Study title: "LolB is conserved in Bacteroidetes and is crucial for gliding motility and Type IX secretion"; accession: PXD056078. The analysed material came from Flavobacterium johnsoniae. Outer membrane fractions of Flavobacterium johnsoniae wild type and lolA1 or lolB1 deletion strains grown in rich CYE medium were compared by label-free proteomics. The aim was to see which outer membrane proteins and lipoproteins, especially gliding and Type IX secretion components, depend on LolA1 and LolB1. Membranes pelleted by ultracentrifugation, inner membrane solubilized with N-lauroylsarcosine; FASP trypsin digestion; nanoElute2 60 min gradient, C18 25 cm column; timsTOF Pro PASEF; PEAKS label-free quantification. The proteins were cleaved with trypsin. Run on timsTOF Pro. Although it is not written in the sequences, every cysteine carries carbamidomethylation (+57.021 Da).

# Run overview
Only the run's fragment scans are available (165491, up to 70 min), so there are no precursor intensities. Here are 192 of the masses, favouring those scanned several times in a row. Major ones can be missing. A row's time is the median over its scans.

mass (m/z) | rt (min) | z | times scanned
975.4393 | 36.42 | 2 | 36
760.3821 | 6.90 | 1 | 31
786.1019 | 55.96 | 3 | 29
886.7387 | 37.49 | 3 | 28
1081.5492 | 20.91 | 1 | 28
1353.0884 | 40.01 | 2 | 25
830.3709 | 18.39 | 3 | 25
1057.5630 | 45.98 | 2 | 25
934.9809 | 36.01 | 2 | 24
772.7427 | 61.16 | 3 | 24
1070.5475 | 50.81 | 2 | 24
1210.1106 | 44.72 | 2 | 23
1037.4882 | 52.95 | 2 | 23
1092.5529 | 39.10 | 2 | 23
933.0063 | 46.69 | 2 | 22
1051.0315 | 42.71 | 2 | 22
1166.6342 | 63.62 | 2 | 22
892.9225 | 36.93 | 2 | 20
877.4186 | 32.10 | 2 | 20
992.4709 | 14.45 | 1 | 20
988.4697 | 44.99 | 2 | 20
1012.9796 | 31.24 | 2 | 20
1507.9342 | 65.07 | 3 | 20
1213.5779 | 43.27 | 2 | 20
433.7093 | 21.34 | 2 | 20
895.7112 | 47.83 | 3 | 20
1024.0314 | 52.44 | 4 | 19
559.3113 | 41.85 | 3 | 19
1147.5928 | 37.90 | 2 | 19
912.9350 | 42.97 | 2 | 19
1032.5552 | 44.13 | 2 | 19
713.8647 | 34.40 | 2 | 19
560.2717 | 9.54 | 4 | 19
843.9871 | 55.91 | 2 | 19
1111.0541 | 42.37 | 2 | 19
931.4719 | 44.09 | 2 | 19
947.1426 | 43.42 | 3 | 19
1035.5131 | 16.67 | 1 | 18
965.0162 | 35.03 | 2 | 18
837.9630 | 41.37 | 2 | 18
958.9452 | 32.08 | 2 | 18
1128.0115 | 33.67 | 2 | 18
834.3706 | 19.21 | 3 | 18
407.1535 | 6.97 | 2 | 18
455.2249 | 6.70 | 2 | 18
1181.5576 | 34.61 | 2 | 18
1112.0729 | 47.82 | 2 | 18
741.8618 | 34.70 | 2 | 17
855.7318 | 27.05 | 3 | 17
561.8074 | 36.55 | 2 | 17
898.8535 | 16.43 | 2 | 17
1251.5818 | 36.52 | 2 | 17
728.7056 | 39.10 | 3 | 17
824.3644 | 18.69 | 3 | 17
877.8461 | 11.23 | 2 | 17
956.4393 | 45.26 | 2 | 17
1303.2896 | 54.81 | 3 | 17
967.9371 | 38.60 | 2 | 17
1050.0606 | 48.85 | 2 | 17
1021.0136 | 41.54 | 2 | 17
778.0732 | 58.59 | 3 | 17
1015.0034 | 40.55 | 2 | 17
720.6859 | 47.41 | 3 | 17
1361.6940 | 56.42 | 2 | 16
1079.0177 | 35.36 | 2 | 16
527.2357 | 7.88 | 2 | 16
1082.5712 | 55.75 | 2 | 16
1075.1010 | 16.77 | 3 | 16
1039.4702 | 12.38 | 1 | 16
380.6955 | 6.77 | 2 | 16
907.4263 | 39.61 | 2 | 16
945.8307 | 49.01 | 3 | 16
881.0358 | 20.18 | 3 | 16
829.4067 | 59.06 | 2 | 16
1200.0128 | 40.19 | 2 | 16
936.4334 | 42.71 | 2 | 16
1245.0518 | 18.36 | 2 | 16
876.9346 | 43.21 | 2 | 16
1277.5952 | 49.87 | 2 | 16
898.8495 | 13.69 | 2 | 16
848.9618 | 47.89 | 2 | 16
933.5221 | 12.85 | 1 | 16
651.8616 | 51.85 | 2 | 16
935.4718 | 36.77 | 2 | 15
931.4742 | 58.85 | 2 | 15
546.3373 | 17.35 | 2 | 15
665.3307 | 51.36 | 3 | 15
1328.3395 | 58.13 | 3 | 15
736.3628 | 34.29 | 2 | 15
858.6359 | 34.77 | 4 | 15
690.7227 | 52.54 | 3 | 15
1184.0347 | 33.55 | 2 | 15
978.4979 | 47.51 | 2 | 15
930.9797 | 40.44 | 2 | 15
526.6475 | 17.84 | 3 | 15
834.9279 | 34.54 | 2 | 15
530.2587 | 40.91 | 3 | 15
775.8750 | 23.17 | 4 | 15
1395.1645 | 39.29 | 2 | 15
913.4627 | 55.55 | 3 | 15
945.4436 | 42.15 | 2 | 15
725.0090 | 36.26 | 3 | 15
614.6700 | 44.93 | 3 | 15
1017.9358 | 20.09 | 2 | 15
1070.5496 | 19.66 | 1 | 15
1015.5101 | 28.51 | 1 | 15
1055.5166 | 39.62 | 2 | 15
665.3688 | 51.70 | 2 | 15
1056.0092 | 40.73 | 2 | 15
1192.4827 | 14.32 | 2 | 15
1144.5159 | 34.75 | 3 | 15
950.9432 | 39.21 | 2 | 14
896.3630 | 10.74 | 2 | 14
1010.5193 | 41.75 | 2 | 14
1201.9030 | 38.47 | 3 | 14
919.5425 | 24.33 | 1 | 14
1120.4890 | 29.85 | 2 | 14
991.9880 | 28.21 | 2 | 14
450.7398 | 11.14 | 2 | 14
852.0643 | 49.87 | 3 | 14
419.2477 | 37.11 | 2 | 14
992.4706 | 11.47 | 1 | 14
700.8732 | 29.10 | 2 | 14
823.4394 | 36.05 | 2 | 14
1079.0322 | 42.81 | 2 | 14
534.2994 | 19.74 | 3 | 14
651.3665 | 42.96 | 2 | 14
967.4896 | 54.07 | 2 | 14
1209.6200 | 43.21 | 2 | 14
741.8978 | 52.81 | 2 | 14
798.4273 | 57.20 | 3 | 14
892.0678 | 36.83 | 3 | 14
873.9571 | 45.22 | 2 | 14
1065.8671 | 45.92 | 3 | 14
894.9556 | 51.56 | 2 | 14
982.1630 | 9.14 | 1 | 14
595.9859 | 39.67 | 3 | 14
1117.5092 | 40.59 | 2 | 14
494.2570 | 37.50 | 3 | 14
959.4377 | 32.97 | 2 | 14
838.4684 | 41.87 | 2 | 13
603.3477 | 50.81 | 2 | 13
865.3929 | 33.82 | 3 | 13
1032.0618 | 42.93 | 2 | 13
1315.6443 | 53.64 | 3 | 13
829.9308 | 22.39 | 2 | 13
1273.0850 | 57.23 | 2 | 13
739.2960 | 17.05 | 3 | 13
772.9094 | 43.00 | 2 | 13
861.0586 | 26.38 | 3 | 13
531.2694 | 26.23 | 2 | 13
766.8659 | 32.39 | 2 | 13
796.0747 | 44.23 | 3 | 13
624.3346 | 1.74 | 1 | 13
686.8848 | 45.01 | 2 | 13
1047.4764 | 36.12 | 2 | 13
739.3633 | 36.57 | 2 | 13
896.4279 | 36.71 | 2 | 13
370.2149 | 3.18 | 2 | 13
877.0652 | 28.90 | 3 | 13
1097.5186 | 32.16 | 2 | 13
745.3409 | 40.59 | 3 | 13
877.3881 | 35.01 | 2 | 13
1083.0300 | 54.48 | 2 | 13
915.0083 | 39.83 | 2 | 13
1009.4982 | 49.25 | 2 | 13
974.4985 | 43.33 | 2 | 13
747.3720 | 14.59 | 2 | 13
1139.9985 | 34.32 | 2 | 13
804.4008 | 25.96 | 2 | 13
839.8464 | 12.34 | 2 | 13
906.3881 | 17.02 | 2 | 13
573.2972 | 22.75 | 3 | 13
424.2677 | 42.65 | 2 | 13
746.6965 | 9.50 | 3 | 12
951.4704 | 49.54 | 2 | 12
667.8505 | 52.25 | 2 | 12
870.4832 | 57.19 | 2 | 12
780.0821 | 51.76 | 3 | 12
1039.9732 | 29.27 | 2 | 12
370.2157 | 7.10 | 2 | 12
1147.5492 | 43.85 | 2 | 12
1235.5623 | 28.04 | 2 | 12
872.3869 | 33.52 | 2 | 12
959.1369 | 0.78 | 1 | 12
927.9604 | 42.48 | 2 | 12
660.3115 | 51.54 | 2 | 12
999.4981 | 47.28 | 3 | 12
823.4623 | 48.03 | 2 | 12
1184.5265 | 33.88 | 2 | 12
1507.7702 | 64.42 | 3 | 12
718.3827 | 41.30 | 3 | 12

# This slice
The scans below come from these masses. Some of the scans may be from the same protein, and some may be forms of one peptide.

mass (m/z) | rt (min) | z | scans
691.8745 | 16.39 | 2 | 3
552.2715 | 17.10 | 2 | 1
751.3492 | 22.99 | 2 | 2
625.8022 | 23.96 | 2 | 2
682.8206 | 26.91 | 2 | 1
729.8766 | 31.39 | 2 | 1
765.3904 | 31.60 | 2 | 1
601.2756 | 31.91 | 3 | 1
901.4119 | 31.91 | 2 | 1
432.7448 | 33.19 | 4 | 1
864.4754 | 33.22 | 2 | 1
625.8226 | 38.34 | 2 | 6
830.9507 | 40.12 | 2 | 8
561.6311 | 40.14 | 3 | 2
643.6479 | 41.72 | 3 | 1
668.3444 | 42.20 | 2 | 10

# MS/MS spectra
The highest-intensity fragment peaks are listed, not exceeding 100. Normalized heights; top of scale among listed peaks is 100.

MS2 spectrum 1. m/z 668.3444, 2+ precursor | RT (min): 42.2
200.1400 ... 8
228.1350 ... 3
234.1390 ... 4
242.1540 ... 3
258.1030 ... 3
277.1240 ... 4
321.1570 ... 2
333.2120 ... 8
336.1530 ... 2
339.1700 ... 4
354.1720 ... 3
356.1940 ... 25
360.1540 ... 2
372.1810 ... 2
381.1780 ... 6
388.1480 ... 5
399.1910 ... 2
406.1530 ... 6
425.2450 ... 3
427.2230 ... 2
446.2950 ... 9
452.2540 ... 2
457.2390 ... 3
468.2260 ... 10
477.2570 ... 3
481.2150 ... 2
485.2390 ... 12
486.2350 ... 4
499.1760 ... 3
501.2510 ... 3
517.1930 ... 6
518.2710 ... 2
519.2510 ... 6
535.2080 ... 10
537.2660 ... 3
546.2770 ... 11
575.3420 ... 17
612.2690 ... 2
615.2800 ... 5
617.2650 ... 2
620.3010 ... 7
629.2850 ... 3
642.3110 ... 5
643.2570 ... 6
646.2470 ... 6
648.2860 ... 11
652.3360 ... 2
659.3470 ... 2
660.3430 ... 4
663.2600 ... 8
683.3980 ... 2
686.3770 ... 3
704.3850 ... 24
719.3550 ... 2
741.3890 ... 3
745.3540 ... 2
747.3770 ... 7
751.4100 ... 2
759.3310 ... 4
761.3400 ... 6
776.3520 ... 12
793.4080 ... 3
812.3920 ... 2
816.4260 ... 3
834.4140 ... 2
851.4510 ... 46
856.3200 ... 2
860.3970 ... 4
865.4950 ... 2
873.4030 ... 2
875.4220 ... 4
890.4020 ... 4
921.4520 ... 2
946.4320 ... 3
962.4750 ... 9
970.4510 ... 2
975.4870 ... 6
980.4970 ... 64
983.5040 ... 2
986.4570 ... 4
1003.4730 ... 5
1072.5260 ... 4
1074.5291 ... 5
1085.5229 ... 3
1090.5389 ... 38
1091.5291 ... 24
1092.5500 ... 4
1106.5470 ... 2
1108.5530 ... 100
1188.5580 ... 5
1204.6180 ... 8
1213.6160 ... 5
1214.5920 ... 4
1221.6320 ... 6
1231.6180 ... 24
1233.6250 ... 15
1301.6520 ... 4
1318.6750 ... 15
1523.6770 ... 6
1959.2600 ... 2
Candidate: NLQEFEELVSK
Chance of being right: 0.99
Assigned peaks: y9 1108.55; y8 980.50; y7 851.45; y9-H2O 1090.54; b3 356.19; y9-NH3 1091.53; y6 704.39; y5 575.34; b4 485.24; int. EFEE 535.21; y8-H2O 962.48; y4 446.30; y10-NH3 1204.62; y3 333.21; a2 200.14; y10 1221.63; b6 761.34; b8 1003.47; b5-NH3 615.28; b3-NH3 339.17; b8-NH3 986.46; b7 890.40; a4 457.24; b9-NH3 1085.52; y6-H2O 686.38; b2 228.14; p-H2O 2+ 659.35

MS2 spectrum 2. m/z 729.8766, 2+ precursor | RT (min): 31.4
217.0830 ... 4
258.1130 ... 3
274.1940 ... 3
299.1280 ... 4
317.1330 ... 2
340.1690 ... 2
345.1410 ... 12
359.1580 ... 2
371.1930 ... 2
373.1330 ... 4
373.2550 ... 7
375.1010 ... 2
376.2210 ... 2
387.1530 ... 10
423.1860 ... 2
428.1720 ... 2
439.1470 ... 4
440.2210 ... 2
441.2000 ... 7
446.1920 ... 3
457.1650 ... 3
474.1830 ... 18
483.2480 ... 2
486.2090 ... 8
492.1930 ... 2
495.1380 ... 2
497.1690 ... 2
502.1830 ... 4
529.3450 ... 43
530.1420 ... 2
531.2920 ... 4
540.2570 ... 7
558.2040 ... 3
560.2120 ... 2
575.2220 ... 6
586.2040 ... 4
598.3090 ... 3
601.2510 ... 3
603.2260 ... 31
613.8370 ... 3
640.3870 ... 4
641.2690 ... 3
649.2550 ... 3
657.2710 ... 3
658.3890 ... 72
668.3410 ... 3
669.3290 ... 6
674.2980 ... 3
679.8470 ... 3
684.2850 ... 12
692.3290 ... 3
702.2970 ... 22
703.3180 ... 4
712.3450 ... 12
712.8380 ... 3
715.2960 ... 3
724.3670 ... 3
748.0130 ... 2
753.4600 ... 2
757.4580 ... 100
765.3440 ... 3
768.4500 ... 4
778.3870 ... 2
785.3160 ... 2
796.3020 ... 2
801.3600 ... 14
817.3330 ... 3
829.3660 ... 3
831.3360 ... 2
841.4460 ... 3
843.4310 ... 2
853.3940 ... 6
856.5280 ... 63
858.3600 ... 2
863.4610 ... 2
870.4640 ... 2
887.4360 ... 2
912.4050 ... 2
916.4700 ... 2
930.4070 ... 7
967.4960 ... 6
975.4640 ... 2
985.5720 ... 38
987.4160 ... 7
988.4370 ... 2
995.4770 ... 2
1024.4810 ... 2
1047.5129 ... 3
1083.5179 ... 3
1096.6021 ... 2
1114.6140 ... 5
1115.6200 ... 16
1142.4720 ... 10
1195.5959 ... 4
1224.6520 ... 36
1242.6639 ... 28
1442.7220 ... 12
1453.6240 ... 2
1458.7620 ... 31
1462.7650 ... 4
Candidate: TDQEEVVEGVVVR
Chance of being right: 0.99
Assigned peaks: y7 757.46; y6 658.39; y8 856.53; y5 529.35; y9 985.57; y11-H2O 1224.65; b5 603.23; y11 1242.66; b6 702.30; b4 474.18; b7 801.36; b6-H2O 684.29; b3 345.14; int. QEE 387.15; b9 987.42; y3 373.26; b8 930.41; y10 1114.61; b5-NH3 586.20; b2 217.08; y6-H2O 640.39; int. DQE 373.13; b4-NH3 457.17; a6 674.30; a4 446.19; y10-H2O 1096.60; b8-H2O 912.41

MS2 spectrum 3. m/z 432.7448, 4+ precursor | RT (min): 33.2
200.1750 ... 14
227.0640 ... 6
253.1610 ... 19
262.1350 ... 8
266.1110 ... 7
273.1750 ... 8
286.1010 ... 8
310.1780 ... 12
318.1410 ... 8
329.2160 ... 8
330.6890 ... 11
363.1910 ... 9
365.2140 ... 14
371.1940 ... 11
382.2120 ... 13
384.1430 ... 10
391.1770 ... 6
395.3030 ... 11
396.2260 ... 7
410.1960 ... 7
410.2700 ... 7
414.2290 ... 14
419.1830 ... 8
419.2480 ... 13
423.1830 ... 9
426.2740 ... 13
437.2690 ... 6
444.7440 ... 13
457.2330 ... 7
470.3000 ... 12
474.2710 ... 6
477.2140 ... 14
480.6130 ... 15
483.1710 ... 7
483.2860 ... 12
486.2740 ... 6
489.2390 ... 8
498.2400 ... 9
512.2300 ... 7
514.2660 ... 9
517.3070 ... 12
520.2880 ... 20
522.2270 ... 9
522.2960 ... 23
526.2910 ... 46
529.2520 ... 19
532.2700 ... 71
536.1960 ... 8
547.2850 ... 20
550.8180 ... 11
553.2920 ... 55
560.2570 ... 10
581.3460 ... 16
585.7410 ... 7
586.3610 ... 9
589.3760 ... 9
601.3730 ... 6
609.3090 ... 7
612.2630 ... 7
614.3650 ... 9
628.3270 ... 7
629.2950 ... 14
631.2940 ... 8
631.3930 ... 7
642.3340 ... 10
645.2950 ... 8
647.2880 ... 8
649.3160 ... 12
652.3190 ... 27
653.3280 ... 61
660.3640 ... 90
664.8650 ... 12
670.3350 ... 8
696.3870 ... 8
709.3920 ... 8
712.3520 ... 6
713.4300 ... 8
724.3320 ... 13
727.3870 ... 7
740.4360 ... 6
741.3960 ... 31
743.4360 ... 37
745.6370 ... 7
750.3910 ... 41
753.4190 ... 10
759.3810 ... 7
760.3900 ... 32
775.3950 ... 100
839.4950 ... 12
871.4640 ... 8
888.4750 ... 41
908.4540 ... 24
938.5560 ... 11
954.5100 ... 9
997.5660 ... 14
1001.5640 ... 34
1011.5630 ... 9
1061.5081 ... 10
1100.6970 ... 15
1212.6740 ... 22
Candidate: VGDKVEVLIDIREDK
Chance of being right: 0.99
Assigned peaks: y6 775.40; y5 660.36; b10-NH3 2+ 526.29; y7 888.48; y8 1001.56; y4 547.29; b4-H2O 382.21; y7 2+ 444.74; y11 2+ 664.87; y5 2+ 330.69; y9 2+ 550.82; y2 262.14; b7-H2O 709.39; y7-NH3 871.46; b7 727.39; b6 628.33; y3 391.18

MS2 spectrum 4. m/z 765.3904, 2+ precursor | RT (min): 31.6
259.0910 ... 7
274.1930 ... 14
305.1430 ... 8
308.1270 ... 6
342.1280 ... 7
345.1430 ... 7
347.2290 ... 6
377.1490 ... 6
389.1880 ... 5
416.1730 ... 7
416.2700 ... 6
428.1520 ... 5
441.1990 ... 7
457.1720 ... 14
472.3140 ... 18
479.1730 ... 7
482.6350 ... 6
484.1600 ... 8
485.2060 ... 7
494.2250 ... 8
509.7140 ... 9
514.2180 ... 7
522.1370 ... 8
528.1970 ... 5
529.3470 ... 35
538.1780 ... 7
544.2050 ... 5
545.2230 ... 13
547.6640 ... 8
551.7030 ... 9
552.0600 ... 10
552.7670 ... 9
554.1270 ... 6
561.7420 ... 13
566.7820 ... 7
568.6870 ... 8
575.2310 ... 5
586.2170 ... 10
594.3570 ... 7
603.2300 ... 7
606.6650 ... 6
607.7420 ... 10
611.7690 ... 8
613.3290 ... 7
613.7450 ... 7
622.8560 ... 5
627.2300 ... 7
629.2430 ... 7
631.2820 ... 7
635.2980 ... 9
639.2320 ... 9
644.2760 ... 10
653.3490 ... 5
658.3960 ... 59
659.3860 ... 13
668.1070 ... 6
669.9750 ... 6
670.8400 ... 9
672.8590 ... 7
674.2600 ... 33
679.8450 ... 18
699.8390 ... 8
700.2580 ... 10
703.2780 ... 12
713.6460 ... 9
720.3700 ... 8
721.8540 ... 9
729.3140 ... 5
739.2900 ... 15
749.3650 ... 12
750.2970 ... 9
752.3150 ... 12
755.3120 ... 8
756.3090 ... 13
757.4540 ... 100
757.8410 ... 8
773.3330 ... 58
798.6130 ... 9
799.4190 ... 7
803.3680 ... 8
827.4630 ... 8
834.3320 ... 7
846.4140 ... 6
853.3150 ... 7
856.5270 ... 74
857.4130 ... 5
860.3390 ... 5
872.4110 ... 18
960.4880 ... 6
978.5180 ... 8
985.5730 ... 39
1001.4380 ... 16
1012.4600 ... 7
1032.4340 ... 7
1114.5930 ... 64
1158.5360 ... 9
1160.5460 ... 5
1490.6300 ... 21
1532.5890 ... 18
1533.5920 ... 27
Relative to scan 2, the neutral mass is about 71.03 Da heavier. Shared peaks include scan 2's y5, y6, y7, y8, y9 and y10. Shifted by that mass: that scan's b3 to 416.17 (b4 here), b4 to 545.22 (b5 here), b5 to 674.26 (b6 here), b6 to 773.33 (b7 here), b8 to 1001.44 (b9 here).
Candidate: ATDQEEVVEGVVVR
Chance of being right: 0.90
Assigned peaks: y7 757.45; y8 856.53; y10 1114.59; y6 658.40; b7 773.33; y9 985.57; y5 529.35; b6 674.26; b8 872.41; b9 1001.44; b7-NH3 756.31; b5 545.22; y12-NH3 2+ 670.84; b7-H2O 755.31; b4 416.17; y11-NH3 2+ 613.33; int. EE 259.09; int. TDQ 345.14; b5-NH3 528.20

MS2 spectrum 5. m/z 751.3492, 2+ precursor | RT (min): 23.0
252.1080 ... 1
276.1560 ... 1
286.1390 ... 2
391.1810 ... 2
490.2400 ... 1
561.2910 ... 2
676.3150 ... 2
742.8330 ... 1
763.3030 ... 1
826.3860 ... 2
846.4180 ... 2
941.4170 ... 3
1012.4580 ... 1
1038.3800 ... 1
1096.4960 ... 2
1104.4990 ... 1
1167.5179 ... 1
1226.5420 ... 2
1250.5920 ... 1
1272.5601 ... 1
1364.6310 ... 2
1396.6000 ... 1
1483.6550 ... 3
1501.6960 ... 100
Candidate: HNFQEGIDAVDEK
Chance of being right: 0.99
Assigned peaks: p 1501.70; b8 941.42; y8 846.42; y5 561.29; b11 1226.54; y3 391.18; b7 826.39; y12 1364.63; y6 676.32; p-NH3 2+ 742.83; b2 252.11; b9 1012.46; y2 276.16; y11 1250.59

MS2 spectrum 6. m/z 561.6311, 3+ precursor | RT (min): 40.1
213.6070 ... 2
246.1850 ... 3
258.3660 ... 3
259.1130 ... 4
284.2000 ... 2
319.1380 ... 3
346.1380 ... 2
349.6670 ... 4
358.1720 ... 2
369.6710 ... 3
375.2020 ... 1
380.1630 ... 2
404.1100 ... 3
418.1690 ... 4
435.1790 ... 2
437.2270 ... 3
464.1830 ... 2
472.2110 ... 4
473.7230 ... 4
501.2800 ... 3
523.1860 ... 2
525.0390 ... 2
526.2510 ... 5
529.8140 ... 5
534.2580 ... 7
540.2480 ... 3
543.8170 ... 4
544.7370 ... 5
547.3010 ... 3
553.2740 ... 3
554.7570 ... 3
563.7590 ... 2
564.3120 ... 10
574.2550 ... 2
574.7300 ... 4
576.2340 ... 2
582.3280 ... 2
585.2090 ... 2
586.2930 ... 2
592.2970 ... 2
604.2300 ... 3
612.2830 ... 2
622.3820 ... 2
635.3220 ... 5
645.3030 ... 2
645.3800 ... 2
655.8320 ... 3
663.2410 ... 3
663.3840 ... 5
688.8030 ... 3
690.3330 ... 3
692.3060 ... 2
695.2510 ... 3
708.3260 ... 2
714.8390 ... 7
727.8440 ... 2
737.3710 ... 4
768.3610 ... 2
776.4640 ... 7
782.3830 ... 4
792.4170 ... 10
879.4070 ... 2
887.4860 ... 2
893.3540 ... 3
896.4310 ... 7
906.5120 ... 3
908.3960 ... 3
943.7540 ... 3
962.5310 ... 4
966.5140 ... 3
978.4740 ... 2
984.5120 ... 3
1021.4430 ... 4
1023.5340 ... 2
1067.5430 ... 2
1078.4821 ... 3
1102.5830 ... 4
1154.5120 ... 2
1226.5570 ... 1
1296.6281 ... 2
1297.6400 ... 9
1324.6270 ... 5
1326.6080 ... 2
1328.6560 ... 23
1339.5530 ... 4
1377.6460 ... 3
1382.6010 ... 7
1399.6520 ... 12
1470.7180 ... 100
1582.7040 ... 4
Candidate: VIAANETGEIVNGFVK and a sodium ion in place of a proton (+21.982 Da), position not fixed by the fragments
Chance of being right: 0.90
Assigned peaks: y14 1470.72; y12 1328.66; y15 2+ 792.42; y5 564.31; y7 776.46; y6 663.38; y9 962.53; int. NGF 319.14; y12-H2O 2+ 655.83; y2 246.19; y8-H2O 887.49; b3 284.20

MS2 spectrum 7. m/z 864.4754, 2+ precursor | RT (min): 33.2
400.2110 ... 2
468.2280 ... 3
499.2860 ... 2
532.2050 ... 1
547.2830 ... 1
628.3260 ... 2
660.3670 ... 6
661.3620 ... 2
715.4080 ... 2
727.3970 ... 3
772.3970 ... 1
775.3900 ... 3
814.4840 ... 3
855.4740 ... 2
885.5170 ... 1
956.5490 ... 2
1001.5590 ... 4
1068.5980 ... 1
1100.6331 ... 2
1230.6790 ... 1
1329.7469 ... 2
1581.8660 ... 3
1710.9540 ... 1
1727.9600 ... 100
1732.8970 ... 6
The same neutral mass as scan 3, at another charge and at about the same time. Shared peaks include scan 3's b6, b7, y4, y5, y6 and y8.
Candidate: VGDKVEVLIDIREDK
Chance of being right: 0.99
Assigned peaks: p 1727.96; y5 660.37; y8 1001.56; b7 727.40; y6 775.39; b14 1581.87; b6 628.33; b5 499.29; p-H2O 2+ 855.47; y9 1100.63; y4 547.28; b10 1068.60

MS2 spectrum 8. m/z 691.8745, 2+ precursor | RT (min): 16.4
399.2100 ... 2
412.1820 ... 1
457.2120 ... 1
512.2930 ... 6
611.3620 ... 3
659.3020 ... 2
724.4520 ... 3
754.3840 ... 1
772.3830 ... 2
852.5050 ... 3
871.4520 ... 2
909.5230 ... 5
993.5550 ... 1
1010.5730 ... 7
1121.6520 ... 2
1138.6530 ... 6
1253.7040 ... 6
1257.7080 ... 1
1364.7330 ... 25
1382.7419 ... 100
Candidate: EDKTGQLVLSHR
Chance of being right: 0.99
Assigned peaks: p 1382.74; y9 1010.57; y11 1253.70; y4 512.29; y8 909.52; y7 852.51; y5 611.36; y6 724.45; b8 871.45; y10-NH3 1121.65; b7 772.38; y3 399.21; b6 659.30; y9-NH3 993.56

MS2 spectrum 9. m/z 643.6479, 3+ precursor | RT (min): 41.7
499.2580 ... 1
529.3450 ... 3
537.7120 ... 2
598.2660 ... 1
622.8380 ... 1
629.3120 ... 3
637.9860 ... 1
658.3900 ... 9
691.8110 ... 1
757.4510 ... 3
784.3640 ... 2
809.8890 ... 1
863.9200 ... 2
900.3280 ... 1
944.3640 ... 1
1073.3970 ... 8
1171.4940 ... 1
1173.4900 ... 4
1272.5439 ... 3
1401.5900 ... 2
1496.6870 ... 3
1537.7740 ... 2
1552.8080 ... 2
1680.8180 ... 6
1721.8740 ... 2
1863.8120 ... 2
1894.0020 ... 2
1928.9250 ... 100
Compared with scan 4, this peptide measures about 399.16 Da heavier. The peaks in common include scan 4's y5, y6 and y7. Moved by the same mass: that scan's b5 to 944.36 (b8 here), b6 to 1073.40 (b9 here).
Candidate: TFIATDQEEVVEGVVVR + a calcium ion in place of two protons (+37.947 Da) (site open)
Chance of being right: 0.90
Assigned peaks: p 1928.93; y6 658.39; b9 1073.40; y15 1680.82; y7 757.45; y5 529.35; y13 1496.69; y14 2+ 784.36; b8 944.36

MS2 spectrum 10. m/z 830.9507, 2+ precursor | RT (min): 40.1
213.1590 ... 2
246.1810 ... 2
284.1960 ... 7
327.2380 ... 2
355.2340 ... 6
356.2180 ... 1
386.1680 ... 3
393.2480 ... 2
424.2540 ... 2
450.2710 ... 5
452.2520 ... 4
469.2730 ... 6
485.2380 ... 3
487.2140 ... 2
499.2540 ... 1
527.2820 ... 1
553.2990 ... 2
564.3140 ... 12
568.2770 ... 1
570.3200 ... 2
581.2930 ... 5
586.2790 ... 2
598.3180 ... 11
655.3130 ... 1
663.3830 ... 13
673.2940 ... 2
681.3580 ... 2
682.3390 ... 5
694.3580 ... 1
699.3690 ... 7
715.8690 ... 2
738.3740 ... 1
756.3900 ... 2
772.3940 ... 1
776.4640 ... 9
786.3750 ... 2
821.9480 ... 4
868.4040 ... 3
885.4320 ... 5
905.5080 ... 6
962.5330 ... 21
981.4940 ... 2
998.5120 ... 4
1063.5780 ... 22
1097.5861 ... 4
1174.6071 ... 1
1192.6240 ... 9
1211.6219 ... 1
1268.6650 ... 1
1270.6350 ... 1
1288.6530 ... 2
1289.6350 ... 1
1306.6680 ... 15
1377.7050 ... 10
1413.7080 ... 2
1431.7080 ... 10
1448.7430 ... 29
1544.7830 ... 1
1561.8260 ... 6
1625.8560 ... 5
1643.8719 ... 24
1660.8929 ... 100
Against scan 6, the neutral mass is about 21.98 Da lighter. The peaks in common include that scan's b3, y2, y5, y6, y7 and y9. Shifted by that mass: scan 6's y12 to 1306.67, y14 to 1448.74.
Candidate: VIAANETGEIVNGFVK
Chance of being right: 0.99
Assigned peaks: p 1660.89; y14 1448.74; y10 1063.58; y9 962.53; y12 1306.67; y6 663.38; y5 564.31; b6 598.32; y13 1377.71; y14-NH3 1431.71; y11 1192.62; y7 776.46; b3 284.20; b7 699.37; b5 469.27; b4 355.23; y15 1561.83; y8 905.51; b9 885.43; b6-NH3 581.29; b7-NH3 682.34; y4 450.27; b10 998.51; b5-NH3 452.25; b11 1097.59; p-H2O 2+ 821.95; b9-NH3 868.40; int. AANE 386.17; b7-H2O 681.36; b2 213.16; y14-H2O 2+ 715.87; y3 393.25; y2 246.18; a4 327.24; y12-H2O 1288.65; b8 756.39; b10-NH3 981.49; b12 1211.62; y15-NH3 1544.78; y11-H2O 1174.61; b13 1268.67; b8-H2O 738.37; y12-NH3 1289.64

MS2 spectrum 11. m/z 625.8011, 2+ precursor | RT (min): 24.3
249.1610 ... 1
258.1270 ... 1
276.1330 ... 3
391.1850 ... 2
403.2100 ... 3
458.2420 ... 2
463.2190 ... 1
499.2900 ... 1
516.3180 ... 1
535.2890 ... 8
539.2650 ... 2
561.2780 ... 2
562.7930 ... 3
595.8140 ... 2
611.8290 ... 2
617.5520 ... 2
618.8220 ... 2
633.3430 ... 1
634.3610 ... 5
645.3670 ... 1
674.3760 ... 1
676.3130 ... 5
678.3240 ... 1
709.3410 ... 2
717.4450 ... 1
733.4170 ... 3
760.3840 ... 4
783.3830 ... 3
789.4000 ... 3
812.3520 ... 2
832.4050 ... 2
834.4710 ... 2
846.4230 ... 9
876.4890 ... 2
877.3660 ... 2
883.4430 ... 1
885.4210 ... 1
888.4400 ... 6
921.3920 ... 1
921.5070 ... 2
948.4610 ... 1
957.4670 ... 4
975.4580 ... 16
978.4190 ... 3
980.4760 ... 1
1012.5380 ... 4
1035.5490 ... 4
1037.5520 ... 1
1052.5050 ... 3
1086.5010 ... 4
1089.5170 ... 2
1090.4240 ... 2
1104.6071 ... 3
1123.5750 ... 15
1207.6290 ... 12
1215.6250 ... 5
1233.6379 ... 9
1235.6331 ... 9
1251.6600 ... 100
Against scan 5, the neutral mass is about 251.10 Da lighter. Shared peaks include that scan's y3, y5, y6 and y8. Shifted by that mass: scan 5's b11 to 975.46 (b9 here).
Candidate: FQEGIDAVDEK
Chance of being right: 0.99
Assigned peaks: b9 975.46; y8 846.42; y6 676.31; y10-NH3 1086.50; y9-H2O 957.47; y7 789.40; b2 276.13; y5 561.28; y3 391.19; b2-H2O 258.13

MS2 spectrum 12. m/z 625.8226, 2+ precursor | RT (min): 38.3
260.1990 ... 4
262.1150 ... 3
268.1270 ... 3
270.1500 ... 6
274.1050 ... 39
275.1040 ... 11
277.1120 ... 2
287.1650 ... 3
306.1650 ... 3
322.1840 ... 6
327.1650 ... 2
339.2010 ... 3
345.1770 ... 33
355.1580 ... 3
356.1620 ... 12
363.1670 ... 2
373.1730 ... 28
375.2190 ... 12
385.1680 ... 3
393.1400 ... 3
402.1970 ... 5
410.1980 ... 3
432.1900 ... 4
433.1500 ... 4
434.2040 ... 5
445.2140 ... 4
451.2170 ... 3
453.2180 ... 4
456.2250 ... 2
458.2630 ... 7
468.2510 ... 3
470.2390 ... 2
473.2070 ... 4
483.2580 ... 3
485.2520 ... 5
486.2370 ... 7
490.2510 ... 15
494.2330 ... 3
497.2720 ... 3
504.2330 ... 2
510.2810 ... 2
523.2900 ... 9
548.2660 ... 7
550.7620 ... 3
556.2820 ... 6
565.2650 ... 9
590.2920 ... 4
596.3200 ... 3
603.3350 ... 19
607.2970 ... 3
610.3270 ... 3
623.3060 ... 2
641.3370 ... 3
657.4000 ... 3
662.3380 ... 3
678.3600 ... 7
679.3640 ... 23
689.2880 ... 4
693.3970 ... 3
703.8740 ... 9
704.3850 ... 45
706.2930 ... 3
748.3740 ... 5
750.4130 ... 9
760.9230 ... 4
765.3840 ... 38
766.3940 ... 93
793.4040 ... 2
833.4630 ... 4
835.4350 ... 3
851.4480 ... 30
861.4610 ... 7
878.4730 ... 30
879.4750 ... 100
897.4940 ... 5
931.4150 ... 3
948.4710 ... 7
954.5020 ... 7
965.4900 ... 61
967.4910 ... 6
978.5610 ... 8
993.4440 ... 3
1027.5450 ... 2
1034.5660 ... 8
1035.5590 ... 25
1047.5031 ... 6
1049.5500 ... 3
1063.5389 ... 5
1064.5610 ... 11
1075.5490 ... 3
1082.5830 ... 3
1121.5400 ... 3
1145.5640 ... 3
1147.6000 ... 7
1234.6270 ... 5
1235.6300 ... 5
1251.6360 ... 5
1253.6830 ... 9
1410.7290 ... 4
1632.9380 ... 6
Candidate: SEGVISLNEFR
Chance of being right: 0.99
Assigned peaks: b3 274.11; y6 765.38; a4 345.18; y7 878.47; b4 373.17; y4 565.27; y9 1034.57; y7-NH3 861.46; y5 678.36; y2 322.18; y6-NH3 748.37; y3-NH3 434.20; b5-H2O 468.25; b4-H2O 355.16

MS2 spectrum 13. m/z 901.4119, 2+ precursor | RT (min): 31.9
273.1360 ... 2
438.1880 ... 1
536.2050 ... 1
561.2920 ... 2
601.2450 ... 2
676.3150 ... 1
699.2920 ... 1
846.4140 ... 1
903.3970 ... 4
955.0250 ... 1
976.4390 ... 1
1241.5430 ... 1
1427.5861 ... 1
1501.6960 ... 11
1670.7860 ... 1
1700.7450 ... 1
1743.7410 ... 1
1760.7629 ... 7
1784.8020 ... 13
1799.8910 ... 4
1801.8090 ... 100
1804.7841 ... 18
Relative to scan 5, the neutral mass is about 300.13 Da heavier. Recurring here: scan 5's y5, y6 and y8. Moved by the same mass: that scan's b8 to 1241.54 (b10 here).
Candidate: NWHNFQEGIDAVDEK
Chance of being right: 0.90
Assigned peaks: p 1801.81; y13 1501.70; a2 273.14; y5 561.29; y6 676.32; b5 699.29; b10 1241.54; y8 846.41; b3 438.19

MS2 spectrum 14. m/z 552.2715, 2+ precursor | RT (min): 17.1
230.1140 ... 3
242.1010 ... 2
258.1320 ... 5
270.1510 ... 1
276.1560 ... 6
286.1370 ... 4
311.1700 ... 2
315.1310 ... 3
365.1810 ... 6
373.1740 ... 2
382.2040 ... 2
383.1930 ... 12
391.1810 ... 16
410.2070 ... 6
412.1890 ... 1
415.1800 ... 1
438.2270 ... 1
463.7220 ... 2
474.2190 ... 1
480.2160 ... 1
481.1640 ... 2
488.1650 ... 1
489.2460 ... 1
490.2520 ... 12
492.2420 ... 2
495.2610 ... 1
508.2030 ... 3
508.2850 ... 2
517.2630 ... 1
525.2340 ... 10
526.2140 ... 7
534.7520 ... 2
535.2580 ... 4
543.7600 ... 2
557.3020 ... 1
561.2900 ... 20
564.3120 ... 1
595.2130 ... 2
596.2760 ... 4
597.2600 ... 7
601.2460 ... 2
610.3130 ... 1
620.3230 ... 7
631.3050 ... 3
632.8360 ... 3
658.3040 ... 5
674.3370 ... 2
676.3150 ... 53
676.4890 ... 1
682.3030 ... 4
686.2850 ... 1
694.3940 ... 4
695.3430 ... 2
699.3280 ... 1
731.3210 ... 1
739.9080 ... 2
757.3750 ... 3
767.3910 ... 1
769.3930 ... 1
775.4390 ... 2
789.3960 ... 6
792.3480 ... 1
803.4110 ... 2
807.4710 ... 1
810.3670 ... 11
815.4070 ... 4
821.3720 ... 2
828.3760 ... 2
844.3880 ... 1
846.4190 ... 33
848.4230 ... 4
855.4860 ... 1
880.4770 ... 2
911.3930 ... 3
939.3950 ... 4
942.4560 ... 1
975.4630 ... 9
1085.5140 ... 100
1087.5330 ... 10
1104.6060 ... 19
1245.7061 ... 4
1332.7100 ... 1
Relative to scan 11, this peptide measures about 147.06 Da lighter. The peaks in common include that scan's y3, y5, y6, y7 and y8.
Candidate: QEGIDAVDEK
Chance of being right: 0.90
Assigned peaks: y6 676.32; y8 846.42; y5 561.29; y3 391.18; y4 490.25; b8-H2O 810.37; b5-H2O 525.23; y9 975.46; b6-NH3 597.26; b5-NH3 526.21; b4-H2O 410.21; y7 789.40; y2 276.16; y6-H2O 658.30; b6-H2O 596.28; b9-H2O 939.40; a2 230.11; b3 315.13; b7-H2O 695.34; b8 828.38; y3-H2O 373.17; p-NH3 2+ 543.76; int. EGID 415.18

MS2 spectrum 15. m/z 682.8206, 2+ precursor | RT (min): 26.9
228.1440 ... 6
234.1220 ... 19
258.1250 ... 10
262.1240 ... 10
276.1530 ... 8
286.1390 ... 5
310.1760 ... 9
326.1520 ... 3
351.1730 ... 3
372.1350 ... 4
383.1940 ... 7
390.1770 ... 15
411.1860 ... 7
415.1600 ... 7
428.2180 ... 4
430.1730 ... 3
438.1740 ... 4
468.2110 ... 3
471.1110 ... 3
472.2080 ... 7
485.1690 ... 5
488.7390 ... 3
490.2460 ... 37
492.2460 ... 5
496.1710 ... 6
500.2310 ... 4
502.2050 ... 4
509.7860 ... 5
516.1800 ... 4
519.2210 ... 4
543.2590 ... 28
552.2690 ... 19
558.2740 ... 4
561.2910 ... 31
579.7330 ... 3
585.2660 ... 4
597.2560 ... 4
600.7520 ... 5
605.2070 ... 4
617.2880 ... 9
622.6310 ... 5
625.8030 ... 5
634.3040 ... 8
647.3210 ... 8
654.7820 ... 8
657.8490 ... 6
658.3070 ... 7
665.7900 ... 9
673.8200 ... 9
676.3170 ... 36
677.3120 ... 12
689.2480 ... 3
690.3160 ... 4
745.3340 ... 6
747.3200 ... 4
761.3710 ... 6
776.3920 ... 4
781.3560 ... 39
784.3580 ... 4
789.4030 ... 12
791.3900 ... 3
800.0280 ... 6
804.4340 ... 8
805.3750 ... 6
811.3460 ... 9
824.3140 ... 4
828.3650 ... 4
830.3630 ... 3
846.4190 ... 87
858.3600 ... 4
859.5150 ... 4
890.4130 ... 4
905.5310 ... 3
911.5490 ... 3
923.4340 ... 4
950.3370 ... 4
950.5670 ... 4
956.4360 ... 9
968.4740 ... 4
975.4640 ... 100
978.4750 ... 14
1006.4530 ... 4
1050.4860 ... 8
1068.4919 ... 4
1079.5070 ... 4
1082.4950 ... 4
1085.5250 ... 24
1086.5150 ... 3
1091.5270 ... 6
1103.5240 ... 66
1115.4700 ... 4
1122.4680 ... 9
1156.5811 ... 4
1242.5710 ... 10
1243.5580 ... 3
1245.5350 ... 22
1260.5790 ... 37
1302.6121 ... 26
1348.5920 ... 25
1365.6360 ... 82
Compared with scan 11, the neutral mass is about 114.04 Da heavier. Shared peaks include scan 11's y5, y6, y7 and y8. Moved by the same mass: that scan's b2 to 390.18 (b3 here).
Candidate: NFQEGIDAVDEK
Chance of being right: 0.99
Assigned peaks: y9 975.46; y8 846.42; y10 1103.52; y4 490.25; y6 676.32; y5 561.29; y10-H2O 2+ 543.26; y10-H2O 1085.53; a2 234.12; y10 2+ 552.27; b3 390.18; y7 789.40; y11-NH3 2+ 617.29; b9-H2O 956.44; p-H2O 2+ 673.82; y2 276.15; y6-H2O 658.31; y11 2+ 625.80; int. GID 286.14; int. QEGI 428.22; b4 519.22; b8-NH3 858.36; y10-NH3 1086.52

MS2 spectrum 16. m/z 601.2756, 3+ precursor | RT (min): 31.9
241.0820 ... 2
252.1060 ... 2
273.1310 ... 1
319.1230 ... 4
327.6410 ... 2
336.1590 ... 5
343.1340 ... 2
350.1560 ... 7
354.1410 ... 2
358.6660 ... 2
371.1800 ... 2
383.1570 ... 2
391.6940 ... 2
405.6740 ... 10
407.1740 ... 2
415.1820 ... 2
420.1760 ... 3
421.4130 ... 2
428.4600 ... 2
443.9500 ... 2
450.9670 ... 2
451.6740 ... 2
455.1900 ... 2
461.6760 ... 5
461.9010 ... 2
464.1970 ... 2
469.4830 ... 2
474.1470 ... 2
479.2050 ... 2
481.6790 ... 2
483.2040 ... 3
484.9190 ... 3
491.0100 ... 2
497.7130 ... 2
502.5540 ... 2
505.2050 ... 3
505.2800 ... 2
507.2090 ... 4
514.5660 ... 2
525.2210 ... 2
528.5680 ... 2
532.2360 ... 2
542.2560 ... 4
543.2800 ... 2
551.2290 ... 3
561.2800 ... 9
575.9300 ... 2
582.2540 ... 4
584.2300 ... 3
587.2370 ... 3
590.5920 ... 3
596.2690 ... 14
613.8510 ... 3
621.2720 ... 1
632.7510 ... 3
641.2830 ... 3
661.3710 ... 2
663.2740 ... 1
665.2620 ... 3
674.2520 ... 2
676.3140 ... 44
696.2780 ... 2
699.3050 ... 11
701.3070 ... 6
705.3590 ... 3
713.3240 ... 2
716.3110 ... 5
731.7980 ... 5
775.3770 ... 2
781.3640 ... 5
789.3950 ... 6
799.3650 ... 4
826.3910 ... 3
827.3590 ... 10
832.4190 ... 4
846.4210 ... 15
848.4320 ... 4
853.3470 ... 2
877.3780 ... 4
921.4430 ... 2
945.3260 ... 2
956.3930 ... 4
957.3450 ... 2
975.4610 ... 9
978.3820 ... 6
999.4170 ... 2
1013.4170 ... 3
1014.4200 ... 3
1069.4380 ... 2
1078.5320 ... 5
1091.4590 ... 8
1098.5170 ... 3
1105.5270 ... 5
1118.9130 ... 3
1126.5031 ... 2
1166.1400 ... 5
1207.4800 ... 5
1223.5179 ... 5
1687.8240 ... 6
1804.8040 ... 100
The same neutral mass as scan 13, at another charge and at about the same time. Recurring here: that scan's b5, y5, y6 and y8.
Candidate: NWHNFQEGIDAVDEK
Chance of being right: 0.90
Assigned peaks: y6 676.31; y8 846.42; b5 699.31; b6 827.36; b6-NH3 2+ 405.67; y5 561.28; y9 975.46; b5 2+ 350.16; y7 789.40; b10-H2O 1223.52; a6 799.37; b8 2+ 507.21; b7 956.39; b8 13C 1014.42; b3-H2O 420.18; b8 1013.42; int. EGID 415.18; y5-H2O 543.28; b9 1126.50; a2 273.13; b10 2+ 621.27

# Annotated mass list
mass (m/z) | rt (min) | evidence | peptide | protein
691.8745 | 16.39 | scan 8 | EDKTGQLVLSHR | 30S ribosomal protein S1 (A0A1M6TFV7)
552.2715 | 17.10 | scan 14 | QEGIDAVDEK | 30S ribosomal protein S1 (A0A1M6TFV7)
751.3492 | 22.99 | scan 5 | HNFQEGIDAVDEK | 30S ribosomal protein S1 (A0A1M6TFV7)
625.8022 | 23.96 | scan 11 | FQEGIDAVDEK | 30S ribosomal protein S1 (A0A1M6TFV7)
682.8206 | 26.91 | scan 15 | NFQEGIDAVDEK | 30S ribosomal protein S1 (A0A1M6TFV7)
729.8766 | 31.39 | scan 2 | TDQEEVVEGVVVR | 30S ribosomal protein S1 (A0A1M6TFV7)
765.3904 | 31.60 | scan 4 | ATDQEEVVEGVVVR | 30S ribosomal protein S1 (A0A1M6TFV7)
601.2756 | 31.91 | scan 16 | NWHNFQEGIDAVDEK | 30S ribosomal protein S1 (A0A1M6TFV7)
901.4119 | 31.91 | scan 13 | NWHNFQEGIDAVDEK | 30S ribosomal protein S1 (A0A1M6TFV7)
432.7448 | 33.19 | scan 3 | VGDKVEVLIDIREDK | 30S ribosomal protein S1 (A0A1M6TFV7)
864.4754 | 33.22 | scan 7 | VGDKVEVLIDIREDK | 30S ribosomal protein S1 (A0A1M6TFV7)
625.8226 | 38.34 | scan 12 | SEGVISLNEFR | 30S ribosomal protein S1 (A0A1M6TFV7)
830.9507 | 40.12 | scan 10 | VIAANETGEIVNGFVK | 30S ribosomal protein S1 (A0A1M6TFV7)
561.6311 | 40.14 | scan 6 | VIAANETGEIVNGFVK, carrying a sodium ion in place of a proton (+21.982 Da) at an undetermined site | 30S ribosomal protein S1 (A0A1M6TFV7)
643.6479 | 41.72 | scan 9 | TFIATDQEEVVEGVVVR and a calcium ion in place of two protons (+37.947 Da), position not fixed by the fragments | 30S ribosomal protein S1 (A0A1M6TFV7)
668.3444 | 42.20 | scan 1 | NLQEFEELVSK | 30S ribosomal protein S1 (A0A1M6TFV7)

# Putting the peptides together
- Scans 1, 2, 3, 4, 5, 6, 7, 8, 9, 10, 11, 12, 13, 14, 15 and 16: 13 peptides of 30S ribosomal protein S1 (SAMN05444388_11595, A0A1M6TFV7). These scans cover residues 16-58, 72-82, 89-112 and 123-138 of its 591 residues.